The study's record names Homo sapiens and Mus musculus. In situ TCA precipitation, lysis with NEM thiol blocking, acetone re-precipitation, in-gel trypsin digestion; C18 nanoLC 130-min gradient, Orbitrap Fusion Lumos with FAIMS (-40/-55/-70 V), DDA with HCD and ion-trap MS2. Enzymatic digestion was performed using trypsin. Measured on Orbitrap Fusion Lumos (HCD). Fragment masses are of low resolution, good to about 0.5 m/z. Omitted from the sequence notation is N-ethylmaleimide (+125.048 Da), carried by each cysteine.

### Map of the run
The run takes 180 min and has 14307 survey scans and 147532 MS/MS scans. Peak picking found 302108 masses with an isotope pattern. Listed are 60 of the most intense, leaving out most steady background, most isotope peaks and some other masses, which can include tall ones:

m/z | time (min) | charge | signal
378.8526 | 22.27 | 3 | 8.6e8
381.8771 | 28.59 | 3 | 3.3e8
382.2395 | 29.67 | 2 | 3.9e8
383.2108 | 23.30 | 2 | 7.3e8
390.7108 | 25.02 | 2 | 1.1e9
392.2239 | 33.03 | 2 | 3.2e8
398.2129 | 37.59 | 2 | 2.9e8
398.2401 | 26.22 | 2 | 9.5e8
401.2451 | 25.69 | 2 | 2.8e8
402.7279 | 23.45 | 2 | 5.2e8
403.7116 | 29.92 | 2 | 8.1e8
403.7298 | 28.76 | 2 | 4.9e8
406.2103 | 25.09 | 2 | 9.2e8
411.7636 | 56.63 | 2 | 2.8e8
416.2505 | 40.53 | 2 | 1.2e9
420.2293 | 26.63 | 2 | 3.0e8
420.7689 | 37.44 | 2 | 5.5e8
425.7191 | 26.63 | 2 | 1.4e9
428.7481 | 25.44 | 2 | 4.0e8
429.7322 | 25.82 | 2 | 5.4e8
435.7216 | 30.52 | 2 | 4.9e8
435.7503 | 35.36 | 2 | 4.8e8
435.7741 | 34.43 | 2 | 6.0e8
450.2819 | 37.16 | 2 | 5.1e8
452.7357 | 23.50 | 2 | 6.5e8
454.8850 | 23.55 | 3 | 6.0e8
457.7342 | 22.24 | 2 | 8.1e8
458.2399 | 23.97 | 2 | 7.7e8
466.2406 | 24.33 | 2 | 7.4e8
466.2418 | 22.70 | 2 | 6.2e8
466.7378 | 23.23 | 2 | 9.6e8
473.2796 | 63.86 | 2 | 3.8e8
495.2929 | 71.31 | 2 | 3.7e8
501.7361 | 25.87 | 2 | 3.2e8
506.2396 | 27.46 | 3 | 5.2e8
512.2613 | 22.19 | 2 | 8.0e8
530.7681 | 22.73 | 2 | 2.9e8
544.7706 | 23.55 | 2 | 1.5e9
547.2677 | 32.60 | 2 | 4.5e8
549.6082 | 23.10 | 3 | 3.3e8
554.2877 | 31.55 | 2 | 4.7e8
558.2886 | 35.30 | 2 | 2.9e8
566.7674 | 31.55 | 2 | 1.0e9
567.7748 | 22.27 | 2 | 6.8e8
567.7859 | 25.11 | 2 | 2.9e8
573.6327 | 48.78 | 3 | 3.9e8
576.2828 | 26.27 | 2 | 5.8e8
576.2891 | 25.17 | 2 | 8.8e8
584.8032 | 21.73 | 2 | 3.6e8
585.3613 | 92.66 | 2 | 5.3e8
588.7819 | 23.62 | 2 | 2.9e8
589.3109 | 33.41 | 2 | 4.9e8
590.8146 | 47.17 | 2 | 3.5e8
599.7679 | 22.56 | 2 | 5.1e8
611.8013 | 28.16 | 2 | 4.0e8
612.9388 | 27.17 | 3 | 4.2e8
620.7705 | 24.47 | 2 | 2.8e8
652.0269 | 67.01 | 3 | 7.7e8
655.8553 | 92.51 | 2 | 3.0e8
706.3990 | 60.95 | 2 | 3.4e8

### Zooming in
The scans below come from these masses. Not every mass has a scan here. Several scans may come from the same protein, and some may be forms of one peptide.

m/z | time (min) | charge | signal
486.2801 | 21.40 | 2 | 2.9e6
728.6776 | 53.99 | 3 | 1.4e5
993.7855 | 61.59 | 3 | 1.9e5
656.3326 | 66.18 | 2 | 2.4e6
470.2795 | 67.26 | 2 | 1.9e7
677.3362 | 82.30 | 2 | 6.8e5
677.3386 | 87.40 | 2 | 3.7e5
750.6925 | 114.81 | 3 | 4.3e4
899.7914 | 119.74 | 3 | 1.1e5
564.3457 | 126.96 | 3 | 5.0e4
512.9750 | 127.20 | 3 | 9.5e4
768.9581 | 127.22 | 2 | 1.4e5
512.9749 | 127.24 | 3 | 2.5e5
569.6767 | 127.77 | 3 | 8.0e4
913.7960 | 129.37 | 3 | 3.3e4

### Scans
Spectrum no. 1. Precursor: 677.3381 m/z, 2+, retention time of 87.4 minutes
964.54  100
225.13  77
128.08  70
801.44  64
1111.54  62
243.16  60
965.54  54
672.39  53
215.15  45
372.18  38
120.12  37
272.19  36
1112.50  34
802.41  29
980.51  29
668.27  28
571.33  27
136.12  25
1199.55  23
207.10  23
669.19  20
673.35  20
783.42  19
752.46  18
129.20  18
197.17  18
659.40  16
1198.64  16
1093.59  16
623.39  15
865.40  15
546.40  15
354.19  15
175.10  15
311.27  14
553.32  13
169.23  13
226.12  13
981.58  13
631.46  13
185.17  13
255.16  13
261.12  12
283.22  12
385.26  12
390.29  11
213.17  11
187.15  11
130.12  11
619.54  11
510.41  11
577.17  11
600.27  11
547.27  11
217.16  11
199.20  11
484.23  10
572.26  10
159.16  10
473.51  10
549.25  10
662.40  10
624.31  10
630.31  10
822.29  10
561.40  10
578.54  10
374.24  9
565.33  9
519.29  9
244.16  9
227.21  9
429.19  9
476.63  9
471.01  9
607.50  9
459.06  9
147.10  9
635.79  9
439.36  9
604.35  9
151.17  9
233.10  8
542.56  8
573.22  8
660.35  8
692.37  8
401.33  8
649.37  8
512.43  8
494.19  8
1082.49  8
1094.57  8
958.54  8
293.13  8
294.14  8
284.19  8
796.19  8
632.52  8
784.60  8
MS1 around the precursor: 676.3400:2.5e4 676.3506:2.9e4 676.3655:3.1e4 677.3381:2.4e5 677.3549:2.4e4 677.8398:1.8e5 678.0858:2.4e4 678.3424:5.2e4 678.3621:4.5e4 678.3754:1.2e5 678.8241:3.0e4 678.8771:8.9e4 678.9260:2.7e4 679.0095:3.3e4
Leading candidate: [+42.0106]-LSFYETGEIPR
ID confidence: 85%
Competing matches: none
Protein: Nucleolar protein 56 (NOP56, O00567, Homo sapiens)
Fragment annotation: 120.12 [immonium F], 128.08 [a1], 136.12 [immonium Y], 175.10 [y1], 215.15 [a2], 225.13 [b2-H2O], 243.16 [b2], 255.16 [y2-NH3], 272.19 [y2], 372.18 [b3-H2O], 385.26 [y3], 390.29 [b3], 401.33 [y7^2+], 553.32 [b4], 571.33 [y5], 572.26 [y5 iso1], 668.27 [precursor-H2O^2+], 672.39 [y6], 673.35 [y6 iso1], 783.42 [b6], 784.60 [b6 iso1], 801.44 [y7], 802.41 [y7 iso1], 964.54 [y8], 965.54 [y8 iso1], 1082.49 [b9], 1093.59 [y9-H2O], 1111.54 [y9], 1112.50 [y9 iso1], 1198.64 [y10]

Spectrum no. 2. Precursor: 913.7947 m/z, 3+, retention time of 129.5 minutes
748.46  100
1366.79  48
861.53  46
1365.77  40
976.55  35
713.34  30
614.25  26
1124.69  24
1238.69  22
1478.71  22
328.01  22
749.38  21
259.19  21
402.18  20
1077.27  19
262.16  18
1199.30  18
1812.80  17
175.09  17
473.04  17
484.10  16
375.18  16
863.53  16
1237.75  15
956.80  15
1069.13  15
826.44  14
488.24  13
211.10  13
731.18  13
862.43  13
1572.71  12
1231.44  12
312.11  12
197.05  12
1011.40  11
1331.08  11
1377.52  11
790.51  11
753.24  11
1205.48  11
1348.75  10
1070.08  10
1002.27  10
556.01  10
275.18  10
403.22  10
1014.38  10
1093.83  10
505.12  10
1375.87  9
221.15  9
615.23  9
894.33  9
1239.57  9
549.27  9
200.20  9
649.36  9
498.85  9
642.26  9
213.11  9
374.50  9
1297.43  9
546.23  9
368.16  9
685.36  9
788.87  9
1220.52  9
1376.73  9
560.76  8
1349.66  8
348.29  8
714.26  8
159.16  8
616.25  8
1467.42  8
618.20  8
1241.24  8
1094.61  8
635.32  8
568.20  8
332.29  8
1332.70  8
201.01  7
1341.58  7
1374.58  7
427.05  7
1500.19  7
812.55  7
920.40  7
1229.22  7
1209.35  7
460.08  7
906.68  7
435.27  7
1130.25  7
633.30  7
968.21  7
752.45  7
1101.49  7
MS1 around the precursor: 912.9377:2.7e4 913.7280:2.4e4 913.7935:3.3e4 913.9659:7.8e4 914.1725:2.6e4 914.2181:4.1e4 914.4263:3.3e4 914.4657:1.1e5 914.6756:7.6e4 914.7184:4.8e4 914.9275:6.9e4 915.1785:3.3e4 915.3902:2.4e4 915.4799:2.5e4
Leading candidate: [+42.0106]-IMDPDVITGYNIQNFDLPYLISR
ID confidence: 85%
Competing matches: none
Protein: DNA polymerase delta catalytic subunit (POLD1, P28340, Homo sapiens)
Fragment annotation: 175.09 [y1], 259.19 [a2], 262.16 [y2], 375.18 [y3], 402.18 [b3], 488.24 [y4], 614.25 [b5], 615.23 [b5 iso1], 633.30 [y5-H2O], 685.36 [a6], 713.34 [b6], 714.26 [b6 iso1], 748.46 [y6], 749.38 [y6 iso1], 826.44 [b7], 861.53 [y7], 862.43 [y7 iso1], 976.55 [y8], 1014.38 [y17^2+], 1237.75 [y10], 1365.77 [y11], 1374.58 [b12], 1478.71 [y12], 1812.80 [y15]

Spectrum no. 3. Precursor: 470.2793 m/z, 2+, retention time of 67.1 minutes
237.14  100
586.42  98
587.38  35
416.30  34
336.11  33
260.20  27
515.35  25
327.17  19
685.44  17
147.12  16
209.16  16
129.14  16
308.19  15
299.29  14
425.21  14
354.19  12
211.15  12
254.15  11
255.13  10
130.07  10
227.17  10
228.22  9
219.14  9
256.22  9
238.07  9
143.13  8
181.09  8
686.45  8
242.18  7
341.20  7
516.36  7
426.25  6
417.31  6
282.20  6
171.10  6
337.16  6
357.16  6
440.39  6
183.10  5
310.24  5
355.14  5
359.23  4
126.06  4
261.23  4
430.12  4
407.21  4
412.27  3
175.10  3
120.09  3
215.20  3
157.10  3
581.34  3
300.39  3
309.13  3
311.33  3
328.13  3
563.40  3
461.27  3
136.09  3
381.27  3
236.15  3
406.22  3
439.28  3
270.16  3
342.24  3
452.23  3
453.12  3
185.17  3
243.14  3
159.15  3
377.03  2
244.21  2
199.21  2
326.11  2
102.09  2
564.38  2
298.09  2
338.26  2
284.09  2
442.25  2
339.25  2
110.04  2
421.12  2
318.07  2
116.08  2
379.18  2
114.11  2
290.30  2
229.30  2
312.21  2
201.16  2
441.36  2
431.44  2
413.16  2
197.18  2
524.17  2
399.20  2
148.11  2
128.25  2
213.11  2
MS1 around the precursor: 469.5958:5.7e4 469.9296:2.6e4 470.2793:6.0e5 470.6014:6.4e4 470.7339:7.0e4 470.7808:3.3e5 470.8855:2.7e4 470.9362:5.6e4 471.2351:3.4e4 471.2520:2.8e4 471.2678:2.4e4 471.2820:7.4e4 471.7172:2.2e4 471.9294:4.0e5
Leading candidate: [+42.0106]-VLLGVGDPK
ID confidence: 90%
Competing matches: none
Protein: Nucleolar protein 56 (NOP56, O00567, Homo sapiens)
Fragment annotation: 114.11 [a1], 129.14 [y1-H2O], 147.12 [y1], 227.17 [a2 or y2-NH3], 237.14 [b2-H2O], 244.21 [y2], 341.20 [y3-H2O], 359.23 [y3], 416.30 [y4], 417.31 [y4 iso1], 425.21 [b4], 515.35 [y5], 516.36 [y5 iso1], 563.40 [b6-H2O], 581.34 [b6], 685.44 [y7], 686.45 [y7 iso1]

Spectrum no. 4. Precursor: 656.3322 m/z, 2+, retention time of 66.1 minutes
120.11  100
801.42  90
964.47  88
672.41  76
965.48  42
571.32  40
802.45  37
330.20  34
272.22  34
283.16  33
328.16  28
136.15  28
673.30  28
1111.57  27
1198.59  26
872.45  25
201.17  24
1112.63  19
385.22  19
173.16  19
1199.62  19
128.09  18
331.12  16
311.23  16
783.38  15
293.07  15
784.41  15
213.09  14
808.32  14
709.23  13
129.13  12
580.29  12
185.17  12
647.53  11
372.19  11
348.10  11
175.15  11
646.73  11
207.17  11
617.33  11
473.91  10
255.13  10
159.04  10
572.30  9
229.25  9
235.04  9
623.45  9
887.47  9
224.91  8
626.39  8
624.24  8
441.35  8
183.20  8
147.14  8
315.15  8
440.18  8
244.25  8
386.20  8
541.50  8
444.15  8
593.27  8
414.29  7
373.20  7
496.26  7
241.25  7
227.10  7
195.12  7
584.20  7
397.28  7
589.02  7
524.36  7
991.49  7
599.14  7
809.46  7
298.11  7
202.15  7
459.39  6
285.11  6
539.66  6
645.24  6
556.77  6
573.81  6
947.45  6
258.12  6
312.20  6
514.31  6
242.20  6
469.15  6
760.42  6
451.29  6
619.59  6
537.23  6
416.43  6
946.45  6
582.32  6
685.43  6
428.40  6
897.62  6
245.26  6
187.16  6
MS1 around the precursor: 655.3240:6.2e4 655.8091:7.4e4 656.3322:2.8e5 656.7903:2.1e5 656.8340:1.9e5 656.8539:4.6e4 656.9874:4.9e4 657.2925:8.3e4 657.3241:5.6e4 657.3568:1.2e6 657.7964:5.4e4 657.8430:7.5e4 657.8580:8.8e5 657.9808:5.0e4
Against scan 1, the neutral mass is about 42.01 Da lighter. Shared peaks include scan 1's y2, y3, y5, y6, y7, y8, y9 and y10. Moved by the same mass: scan 1's b2 to 201.17, b3 to 348.10.
Leading candidate: LSFYETGEIPR
ID confidence: 99%
Competing matches: none
Protein: Nucleolar protein 56 (NOP56, O00567, Homo sapiens)
Fragment annotation: 120.11 [immonium F], 136.15 [immonium Y], 173.16 [a2], 175.15 [y1], 183.20 [b2-H2O], 201.17 [b2], 255.13 [y2-NH3], 272.22 [y2], 330.20 [b3-H2O], 348.10 [b3], 385.22 [y3], 496.26 [y4-H2O], 514.31 [y4], 571.32 [y5], 572.30 [y5 iso1], 647.53 [precursor-H2O^2+], 672.41 [y6], 673.30 [y6 iso1], 783.38 [y7-H2O], 801.42 [y7], 802.45 [y7 iso1], 946.45 [y8-H2O], 947.45 [y8-NH3], 964.47 [y8], 965.48 [y8 iso1], 1111.57 [y9], 1112.63 [y9 iso1], 1198.59 [y10], 1199.62 [y10 iso1]

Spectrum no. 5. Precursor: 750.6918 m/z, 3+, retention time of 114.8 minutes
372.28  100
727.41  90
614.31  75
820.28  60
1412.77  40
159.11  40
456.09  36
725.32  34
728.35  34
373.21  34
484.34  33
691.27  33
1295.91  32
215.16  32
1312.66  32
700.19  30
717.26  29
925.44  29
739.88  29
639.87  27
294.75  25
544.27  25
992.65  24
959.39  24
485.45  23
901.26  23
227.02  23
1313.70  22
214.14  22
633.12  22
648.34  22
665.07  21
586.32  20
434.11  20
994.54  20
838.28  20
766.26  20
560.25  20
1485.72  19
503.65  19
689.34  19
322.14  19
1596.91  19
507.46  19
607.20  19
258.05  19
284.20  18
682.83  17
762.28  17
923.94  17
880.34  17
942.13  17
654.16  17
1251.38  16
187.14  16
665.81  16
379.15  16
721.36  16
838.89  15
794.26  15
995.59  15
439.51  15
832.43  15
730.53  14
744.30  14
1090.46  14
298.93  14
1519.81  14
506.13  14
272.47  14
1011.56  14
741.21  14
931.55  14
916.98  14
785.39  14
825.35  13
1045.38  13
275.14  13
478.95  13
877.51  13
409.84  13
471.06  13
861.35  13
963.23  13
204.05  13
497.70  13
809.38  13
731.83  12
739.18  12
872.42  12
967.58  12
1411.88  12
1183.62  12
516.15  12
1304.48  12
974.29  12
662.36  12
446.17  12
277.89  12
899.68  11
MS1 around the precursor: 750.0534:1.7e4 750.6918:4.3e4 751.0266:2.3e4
Leading candidate: FM[+15.9949]VDTDIVGCNWLELPAGK as its M+1 isotope
ID confidence: 98%
Competing matches: none
Protein: DNA polymerase delta catalytic subunit (POLD1, P28340, Homo sapiens)
Fragment annotation: 159.11 [immonium W], 204.05 [y2], 275.14 [y3], 372.28 [y4], 373.21 [y4 iso1], 497.70 [b9^2+], 614.31 [y6], 725.32 [b6], 727.41 [y7], 728.35 [y7 iso1], 820.28 [y14^2+ or b7-H2O], 838.28 [b7], 994.54 [b9], 995.59 [b9 iso1], 1312.66 [y11], 1313.70 [y11 iso1], 1411.88 [y12]

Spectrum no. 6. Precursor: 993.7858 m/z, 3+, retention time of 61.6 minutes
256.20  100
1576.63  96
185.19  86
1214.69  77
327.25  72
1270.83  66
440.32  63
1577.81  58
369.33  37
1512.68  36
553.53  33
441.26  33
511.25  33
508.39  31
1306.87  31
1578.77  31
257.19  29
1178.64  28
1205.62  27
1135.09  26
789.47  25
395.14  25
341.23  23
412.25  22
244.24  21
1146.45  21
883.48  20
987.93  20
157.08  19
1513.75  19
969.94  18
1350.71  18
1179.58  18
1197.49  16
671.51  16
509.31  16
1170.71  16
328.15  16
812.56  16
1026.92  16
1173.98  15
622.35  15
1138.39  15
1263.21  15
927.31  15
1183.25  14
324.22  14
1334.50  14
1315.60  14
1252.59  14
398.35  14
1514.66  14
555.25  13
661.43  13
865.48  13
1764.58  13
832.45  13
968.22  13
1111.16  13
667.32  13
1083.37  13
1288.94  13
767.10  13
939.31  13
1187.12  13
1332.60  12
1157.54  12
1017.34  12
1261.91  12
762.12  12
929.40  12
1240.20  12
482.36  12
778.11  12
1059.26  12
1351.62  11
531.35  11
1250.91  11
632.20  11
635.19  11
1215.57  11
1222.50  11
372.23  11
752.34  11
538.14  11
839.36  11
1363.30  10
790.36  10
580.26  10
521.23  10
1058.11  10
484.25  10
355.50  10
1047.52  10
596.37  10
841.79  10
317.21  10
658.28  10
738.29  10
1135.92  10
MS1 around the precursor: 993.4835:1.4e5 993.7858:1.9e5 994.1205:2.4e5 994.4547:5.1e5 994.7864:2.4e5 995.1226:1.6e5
Leading candidate: LAALALASSENSSSTPEECEEM[+15.9949]SEKPK
ID confidence: 99%
Competing matches: none
Protein: Nucleolar protein 56 (NOP56, O00567, Homo sapiens)
Fragment annotation: 185.19 [b2], 244.24 [y2], 256.20 [b3], 369.33 [b4], 372.23 [y3], 440.32 [b5], 553.53 [b6], 839.36 [y13^2+], 969.94 [y16^2+], 987.93 [precursor-H2O^3+], 1026.92 [y17^2+], 1135.09 [y19^2+], 1178.64 [y20^2+], 1240.20 [b23^2+], 1270.83 [y22^2+], 1332.60 [y10-H2O], 1350.71 [y10], 1351.62 [y10 iso1], 1576.63 [y12], 1577.81 [y12 iso1]

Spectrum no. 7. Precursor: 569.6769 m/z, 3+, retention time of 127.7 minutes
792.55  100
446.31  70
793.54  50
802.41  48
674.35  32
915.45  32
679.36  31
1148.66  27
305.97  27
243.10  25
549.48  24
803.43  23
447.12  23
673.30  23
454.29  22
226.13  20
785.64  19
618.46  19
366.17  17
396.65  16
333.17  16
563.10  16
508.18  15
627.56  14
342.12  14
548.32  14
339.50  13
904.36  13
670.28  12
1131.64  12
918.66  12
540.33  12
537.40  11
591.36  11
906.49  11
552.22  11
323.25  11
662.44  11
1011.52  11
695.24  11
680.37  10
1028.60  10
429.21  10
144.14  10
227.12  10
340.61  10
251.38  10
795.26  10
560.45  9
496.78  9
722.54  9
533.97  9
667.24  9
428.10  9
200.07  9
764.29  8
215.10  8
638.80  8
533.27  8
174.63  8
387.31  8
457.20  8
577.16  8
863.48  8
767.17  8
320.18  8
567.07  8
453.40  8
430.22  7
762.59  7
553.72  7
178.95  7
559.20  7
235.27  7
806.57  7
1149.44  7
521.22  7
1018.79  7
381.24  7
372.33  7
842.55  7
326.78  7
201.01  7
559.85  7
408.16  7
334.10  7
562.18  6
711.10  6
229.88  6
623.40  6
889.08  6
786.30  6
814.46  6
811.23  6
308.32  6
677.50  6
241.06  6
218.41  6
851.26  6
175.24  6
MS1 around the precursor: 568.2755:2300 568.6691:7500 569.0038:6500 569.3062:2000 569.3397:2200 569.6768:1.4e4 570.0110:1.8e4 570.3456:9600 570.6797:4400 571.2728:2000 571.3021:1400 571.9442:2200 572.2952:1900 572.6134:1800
Leading candidate: [+42.0106]-KGLLPQILENLLSAR
ID confidence: 55%
Competing matches: none
Protein: DNA polymerase delta catalytic subunit (POLD1, P28340, Homo sapiens), if the peptide is right
Fragment annotation: 175.24 [y1], 200.07 [a2], 323.25 [b3-H2O], 333.17 [y3], 396.65 [b7^2+], 429.21 [y4-NH3], 446.31 [y4], 447.12 [y4 iso1], 453.40 [b8^2+], 454.29 [b4], 533.27 [b5-H2O], 618.46 [y11-H2O^2+], 627.56 [y11^2+], 673.30 [y6], 679.36 [b6], 680.37 [b6 iso1], 722.54 [b13-H2O^2+], 767.17 [b14^2+], 792.55 [b7], 793.54 [b7 iso1], 802.41 [y7], 803.43 [y7 iso1], 915.45 [y8], 1011.52 [y9-NH3], 1028.60 [y9], 1148.66 [b10]

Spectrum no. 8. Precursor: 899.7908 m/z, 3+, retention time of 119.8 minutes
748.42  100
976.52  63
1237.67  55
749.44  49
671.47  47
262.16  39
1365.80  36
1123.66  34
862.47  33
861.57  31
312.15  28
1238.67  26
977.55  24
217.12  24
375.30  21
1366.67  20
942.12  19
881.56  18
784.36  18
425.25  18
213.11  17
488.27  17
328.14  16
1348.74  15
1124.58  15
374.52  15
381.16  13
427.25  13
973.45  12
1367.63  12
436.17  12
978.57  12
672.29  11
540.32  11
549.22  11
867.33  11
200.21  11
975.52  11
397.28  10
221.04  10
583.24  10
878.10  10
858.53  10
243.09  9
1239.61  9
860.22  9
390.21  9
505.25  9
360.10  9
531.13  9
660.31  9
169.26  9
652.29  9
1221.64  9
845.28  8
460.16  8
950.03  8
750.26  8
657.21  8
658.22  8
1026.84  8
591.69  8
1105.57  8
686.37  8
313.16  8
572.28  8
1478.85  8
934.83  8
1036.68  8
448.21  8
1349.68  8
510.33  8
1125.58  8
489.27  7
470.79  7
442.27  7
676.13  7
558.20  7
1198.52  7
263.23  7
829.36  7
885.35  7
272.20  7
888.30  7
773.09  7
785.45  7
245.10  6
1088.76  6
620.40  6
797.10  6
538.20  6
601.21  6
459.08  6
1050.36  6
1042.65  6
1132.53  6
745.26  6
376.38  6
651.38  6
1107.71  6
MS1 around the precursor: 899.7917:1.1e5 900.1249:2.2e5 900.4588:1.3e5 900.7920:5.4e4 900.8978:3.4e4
Against scan 2, the neutral mass is about 42.01 Da lighter. The peaks in common include scan 2's y3, y4, y6, y7, y8, y10, y11 and y12. Moved by the same mass: scan 2's b3 to 360.10, b5 to 572.28, b6 to 671.47, b7 to 784.36.
Leading candidate: IMDPDVITGYNIQNFDLPYLISR
ID confidence: 99%
Competing matches: none
Protein: DNA polymerase delta catalytic subunit (POLD1, P28340, Homo sapiens)
Fragment annotation: 217.12 [a2], 262.16 [y2], 360.10 [b3], 375.30 [y3], 376.38 [y3 iso1], 488.27 [y4], 489.27 [y4 iso1], 572.28 [b5], 601.21 [b11-H2O^2+], 651.38 [y5], 671.47 [b6], 672.29 [b6 iso1], 748.42 [y6], 749.44 [y6 iso1], 784.36 [b7], 785.45 [b7 iso1], 797.10 [y13^2+], 861.57 [y7], 885.35 [b8], 975.52 [b17^2+], 976.52 [y8], 977.55 [y8 iso1], 1105.57 [b10 or b19^2+], 1123.66 [y9], 1124.58 [y9 iso1], 1237.67 [y10], 1238.67 [y10 iso1], 1348.74 [y11-NH3], 1349.68 [y11-NH3 iso1], 1365.80 [y11], 1366.67 [y11 iso1], 1478.85 [y12]

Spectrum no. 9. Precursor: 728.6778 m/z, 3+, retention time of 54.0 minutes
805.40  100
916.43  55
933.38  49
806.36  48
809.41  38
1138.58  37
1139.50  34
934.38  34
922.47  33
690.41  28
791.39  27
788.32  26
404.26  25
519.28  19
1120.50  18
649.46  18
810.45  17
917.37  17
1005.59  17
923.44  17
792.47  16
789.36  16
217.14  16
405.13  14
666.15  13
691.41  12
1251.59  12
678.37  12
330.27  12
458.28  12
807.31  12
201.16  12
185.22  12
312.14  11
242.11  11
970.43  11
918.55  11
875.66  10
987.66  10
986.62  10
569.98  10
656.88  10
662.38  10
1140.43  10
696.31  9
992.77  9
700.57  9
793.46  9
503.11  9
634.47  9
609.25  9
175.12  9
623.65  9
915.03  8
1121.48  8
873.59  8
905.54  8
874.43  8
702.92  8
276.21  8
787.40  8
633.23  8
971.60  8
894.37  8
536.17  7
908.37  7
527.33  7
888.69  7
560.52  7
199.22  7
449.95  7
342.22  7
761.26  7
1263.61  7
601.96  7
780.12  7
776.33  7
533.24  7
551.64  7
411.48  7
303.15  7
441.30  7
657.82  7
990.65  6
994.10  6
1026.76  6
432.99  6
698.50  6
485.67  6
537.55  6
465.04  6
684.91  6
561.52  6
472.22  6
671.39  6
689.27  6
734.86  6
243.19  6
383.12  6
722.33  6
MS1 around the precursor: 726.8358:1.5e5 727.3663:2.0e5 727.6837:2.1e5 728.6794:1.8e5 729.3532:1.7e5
Leading candidate: EDVQHSIITDLQN[+0.9840]GNDQTR
ID confidence: 85%
Competing matches: EDVQHSIITDLQNGN[+0.9840]DQTR (15%)
Protein: DNA polymerase delta catalytic subunit (POLD1, P28340, Homo sapiens)
Fragment annotation, assuming the first: 175.12 [y1], 217.14 [a2], 276.21 [y2], 404.26 [y3], 472.22 [b4], 519.28 [y4], 569.98 [b10^2+], 609.25 [b5], 633.23 [y5], 678.37 [b6-H2O], 690.41 [y6 or b12^2+], 696.31 [b6], 776.33 [b14^2+], 787.40 [y7-H2O], 788.32 [y7-NH3 or y14^2+], 791.39 [b7-H2O], 792.47 [b7-H2O iso1], 805.40 [y7], 806.36 [y7 iso1], 809.41 [b7], 810.45 [b7 iso1], 916.43 [y8-NH3], 917.37 [y8-NH3 iso1], 922.47 [b8], 923.44 [b8 iso1], 933.38 [y8], 934.38 [y8 iso1], 970.43 [y17^2+], 1005.59 [b18^2+], 1138.58 [b10], 1139.50 [b10 iso1], 1251.59 [b11]

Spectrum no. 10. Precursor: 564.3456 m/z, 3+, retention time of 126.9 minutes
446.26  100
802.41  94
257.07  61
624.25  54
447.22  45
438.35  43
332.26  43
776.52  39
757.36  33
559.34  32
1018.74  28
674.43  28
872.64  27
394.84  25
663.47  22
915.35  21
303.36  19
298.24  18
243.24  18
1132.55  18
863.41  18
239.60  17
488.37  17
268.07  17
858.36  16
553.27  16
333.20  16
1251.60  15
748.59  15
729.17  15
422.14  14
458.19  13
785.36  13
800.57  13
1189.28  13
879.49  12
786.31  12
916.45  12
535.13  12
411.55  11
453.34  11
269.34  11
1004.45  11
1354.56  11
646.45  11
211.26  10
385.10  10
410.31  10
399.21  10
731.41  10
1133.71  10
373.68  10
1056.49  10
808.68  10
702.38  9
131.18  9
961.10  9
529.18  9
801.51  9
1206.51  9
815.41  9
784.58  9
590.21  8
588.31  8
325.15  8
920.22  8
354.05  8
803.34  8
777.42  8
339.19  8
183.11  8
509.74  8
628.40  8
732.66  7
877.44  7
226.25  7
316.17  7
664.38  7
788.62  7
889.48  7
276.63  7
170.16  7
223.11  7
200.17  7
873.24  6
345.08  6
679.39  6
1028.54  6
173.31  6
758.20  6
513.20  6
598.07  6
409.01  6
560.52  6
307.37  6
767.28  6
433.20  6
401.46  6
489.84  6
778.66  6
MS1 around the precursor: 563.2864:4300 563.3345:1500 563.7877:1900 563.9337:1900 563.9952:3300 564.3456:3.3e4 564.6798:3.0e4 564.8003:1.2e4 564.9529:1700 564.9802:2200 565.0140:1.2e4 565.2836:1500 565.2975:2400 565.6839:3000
Leading candidate: [+26.0157]-KGLLPQILENLLSAR
ID confidence: 45%
Competing matches: none
Protein: DNA polymerase delta catalytic subunit (POLD1, P28340, Homo sapiens), if the peptide is right
Fragment annotation: 316.17 [y3-NH3], 325.15 [b3], 332.26 [b6^2+], 333.20 [y3], 410.31 [a4], 438.35 [b4], 446.26 [y4], 458.19 [y8^2+], 509.74 [b9^2+], 559.34 [y5], 560.52 [y5 iso1], 663.47 [b6], 664.38 [b6 iso1], 776.52 [b7], 777.42 [b7 iso1], 785.36 [y7-NH3], 802.41 [y7], 803.34 [y7 iso1], 889.48 [b8], 1018.74 [b9], 1028.54 [y9], 1132.55 [b10], 1133.71 [b10 iso1]

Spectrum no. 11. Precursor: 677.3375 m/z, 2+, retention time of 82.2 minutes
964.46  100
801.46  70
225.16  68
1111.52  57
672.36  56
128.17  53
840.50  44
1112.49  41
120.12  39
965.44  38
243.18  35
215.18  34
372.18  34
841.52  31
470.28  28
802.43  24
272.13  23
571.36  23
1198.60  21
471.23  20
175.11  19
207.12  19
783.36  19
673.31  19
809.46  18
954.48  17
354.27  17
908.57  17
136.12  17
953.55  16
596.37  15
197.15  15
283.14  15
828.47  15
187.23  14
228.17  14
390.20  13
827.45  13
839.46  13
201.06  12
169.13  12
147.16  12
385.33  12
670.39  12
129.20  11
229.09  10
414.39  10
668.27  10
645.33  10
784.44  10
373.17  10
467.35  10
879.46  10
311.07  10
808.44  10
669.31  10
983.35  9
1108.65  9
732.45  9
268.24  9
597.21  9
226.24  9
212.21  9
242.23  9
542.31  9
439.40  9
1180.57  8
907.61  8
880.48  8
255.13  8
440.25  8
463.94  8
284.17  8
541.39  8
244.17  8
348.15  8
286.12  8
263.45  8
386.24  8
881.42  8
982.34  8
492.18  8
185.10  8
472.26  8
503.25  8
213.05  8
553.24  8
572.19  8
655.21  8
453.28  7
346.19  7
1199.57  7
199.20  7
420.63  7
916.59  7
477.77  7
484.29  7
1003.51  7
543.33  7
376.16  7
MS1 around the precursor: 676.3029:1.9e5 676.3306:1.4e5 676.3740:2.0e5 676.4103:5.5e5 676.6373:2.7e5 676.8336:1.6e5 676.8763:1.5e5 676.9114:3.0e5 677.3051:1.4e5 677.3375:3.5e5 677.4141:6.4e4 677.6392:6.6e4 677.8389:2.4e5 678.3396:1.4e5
Same precursor as scan 1, but 5 min earlier. Shared peaks include scan 1's y2, y3, y5, y6, y7, y8, y9 and y10.
Leading candidate: [+42.0106]-LSFYETGEIPR
ID confidence: 85%
Competing matches: none
Protein: Nucleolar protein 56 (NOP56, O00567, Homo sapiens)
Fragment annotation: 120.12 [immonium F], 128.17 [a1], 136.12 [immonium Y], 175.11 [y1], 215.18 [a2], 225.16 [b2-H2O], 243.18 [b2], 255.13 [y2-NH3], 272.13 [y2], 286.12 [y5^2+], 372.18 [b3-H2O], 373.17 [b3-H2O iso1], 385.33 [y3], 390.20 [b3], 553.24 [b4], 571.36 [y5], 572.19 [y5 iso1], 668.27 [precursor-H2O^2+], 672.36 [y6], 673.31 [y6 iso1], 783.36 [b6], 784.44 [b6 iso1], 801.46 [y7], 802.43 [y7 iso1], 840.50 [b7], 964.46 [y8], 965.44 [y8 iso1], 1111.52 [y9], 1112.49 [y9 iso1], 1180.57 [y10-H2O], 1198.60 [y10], 1199.57 [y10 iso1]

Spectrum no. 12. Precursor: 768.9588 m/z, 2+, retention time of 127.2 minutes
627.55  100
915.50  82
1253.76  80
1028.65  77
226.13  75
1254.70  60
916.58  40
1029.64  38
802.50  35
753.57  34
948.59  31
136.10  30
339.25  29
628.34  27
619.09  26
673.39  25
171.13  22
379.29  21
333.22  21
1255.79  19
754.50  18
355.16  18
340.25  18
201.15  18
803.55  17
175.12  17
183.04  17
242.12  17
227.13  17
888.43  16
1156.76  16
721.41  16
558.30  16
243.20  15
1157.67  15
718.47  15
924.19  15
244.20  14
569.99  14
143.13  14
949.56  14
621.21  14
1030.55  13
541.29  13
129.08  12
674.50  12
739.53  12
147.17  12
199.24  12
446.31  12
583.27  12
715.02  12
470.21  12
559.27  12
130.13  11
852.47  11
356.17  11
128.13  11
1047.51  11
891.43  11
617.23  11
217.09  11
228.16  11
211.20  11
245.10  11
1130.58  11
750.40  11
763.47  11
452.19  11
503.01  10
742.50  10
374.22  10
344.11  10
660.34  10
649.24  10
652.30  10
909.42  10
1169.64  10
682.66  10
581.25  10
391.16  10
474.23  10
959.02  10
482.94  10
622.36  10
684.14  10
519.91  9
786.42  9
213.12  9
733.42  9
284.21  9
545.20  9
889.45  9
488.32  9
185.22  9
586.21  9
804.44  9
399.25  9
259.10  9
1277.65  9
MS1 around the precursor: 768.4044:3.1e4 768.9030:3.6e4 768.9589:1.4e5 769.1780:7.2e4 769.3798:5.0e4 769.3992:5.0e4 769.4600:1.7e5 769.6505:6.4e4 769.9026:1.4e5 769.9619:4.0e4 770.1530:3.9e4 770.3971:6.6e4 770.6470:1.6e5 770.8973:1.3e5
Leading candidate: GLLPQILENLLSAR
ID confidence: 99%
Competing matches: none
Protein: DNA polymerase delta catalytic subunit (POLD1, P28340, Homo sapiens)
Fragment annotation: 143.13 [a2], 171.13 [b2], 175.12 [y1], 284.21 [b3], 333.22 [y3], 446.31 [y4], 627.55 [y11^2+], 673.39 [y6], 674.50 [y6 iso1], 684.14 [y12^2+], 718.47 [b7-NH3], 802.50 [y7], 803.55 [y7 iso1], 915.50 [y8], 916.58 [y8 iso1], 1028.65 [y9], 1029.64 [y9 iso1], 1156.76 [y10], 1253.76 [y11], 1254.70 [y11 iso1]

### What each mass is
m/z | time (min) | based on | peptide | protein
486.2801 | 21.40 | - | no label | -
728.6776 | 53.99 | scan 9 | EDVQHSIITDLQN[+0.9840]GNDQTR (site uncertain) | POLD1
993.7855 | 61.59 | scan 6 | LAALALASSENSSSTPEECEEM[+15.9949]SEKPK | NOP56
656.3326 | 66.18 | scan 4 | LSFYETGEIPR | NOP56
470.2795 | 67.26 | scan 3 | [+42.0106]-VLLGVGDPK | NOP56
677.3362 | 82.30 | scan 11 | [+42.0106]-LSFYETGEIPR | NOP56
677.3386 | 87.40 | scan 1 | [+42.0106]-LSFYETGEIPR | NOP56
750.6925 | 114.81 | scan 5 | FM[+15.9949]VDTDIVGCNWLELPAGK as its M+1 isotope | POLD1
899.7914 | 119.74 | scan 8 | IMDPDVITGYNIQNFDLPYLISR | POLD1
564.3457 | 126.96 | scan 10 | [+26.0157]-KGLLPQILENLLSAR (only a guess) | POLD1, if the peptide is right
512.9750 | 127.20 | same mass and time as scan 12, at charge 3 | GLLPQILENLLSAR | POLD1
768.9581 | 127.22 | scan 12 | GLLPQILENLLSAR | POLD1
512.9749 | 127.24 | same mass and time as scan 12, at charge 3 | GLLPQILENLLSAR | POLD1
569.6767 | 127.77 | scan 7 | [+42.0106]-KGLLPQILENLLSAR (uncertain) | POLD1, if the peptide is right
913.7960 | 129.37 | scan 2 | [+42.0106]-IMDPDVITGYNIQNFDLPYLISR | POLD1

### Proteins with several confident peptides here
- Scans 1, 3, 4, 6 and 11: 3 peptides of Nucleolar protein 56 (NOP56, O00567, Homo sapiens). These scans cover residues 91-99, 405-415 and 454-480 of its 594 residues.
- Scans 2, 5, 8, 9 and 12: 4 peptides of DNA polymerase delta catalytic subunit (POLD1, P28340, Homo sapiens). These scans cover residues 254-272, 387-409, 487-505 and 654-667 of its 1107 residues. Scans 7 and 10 may belong here too.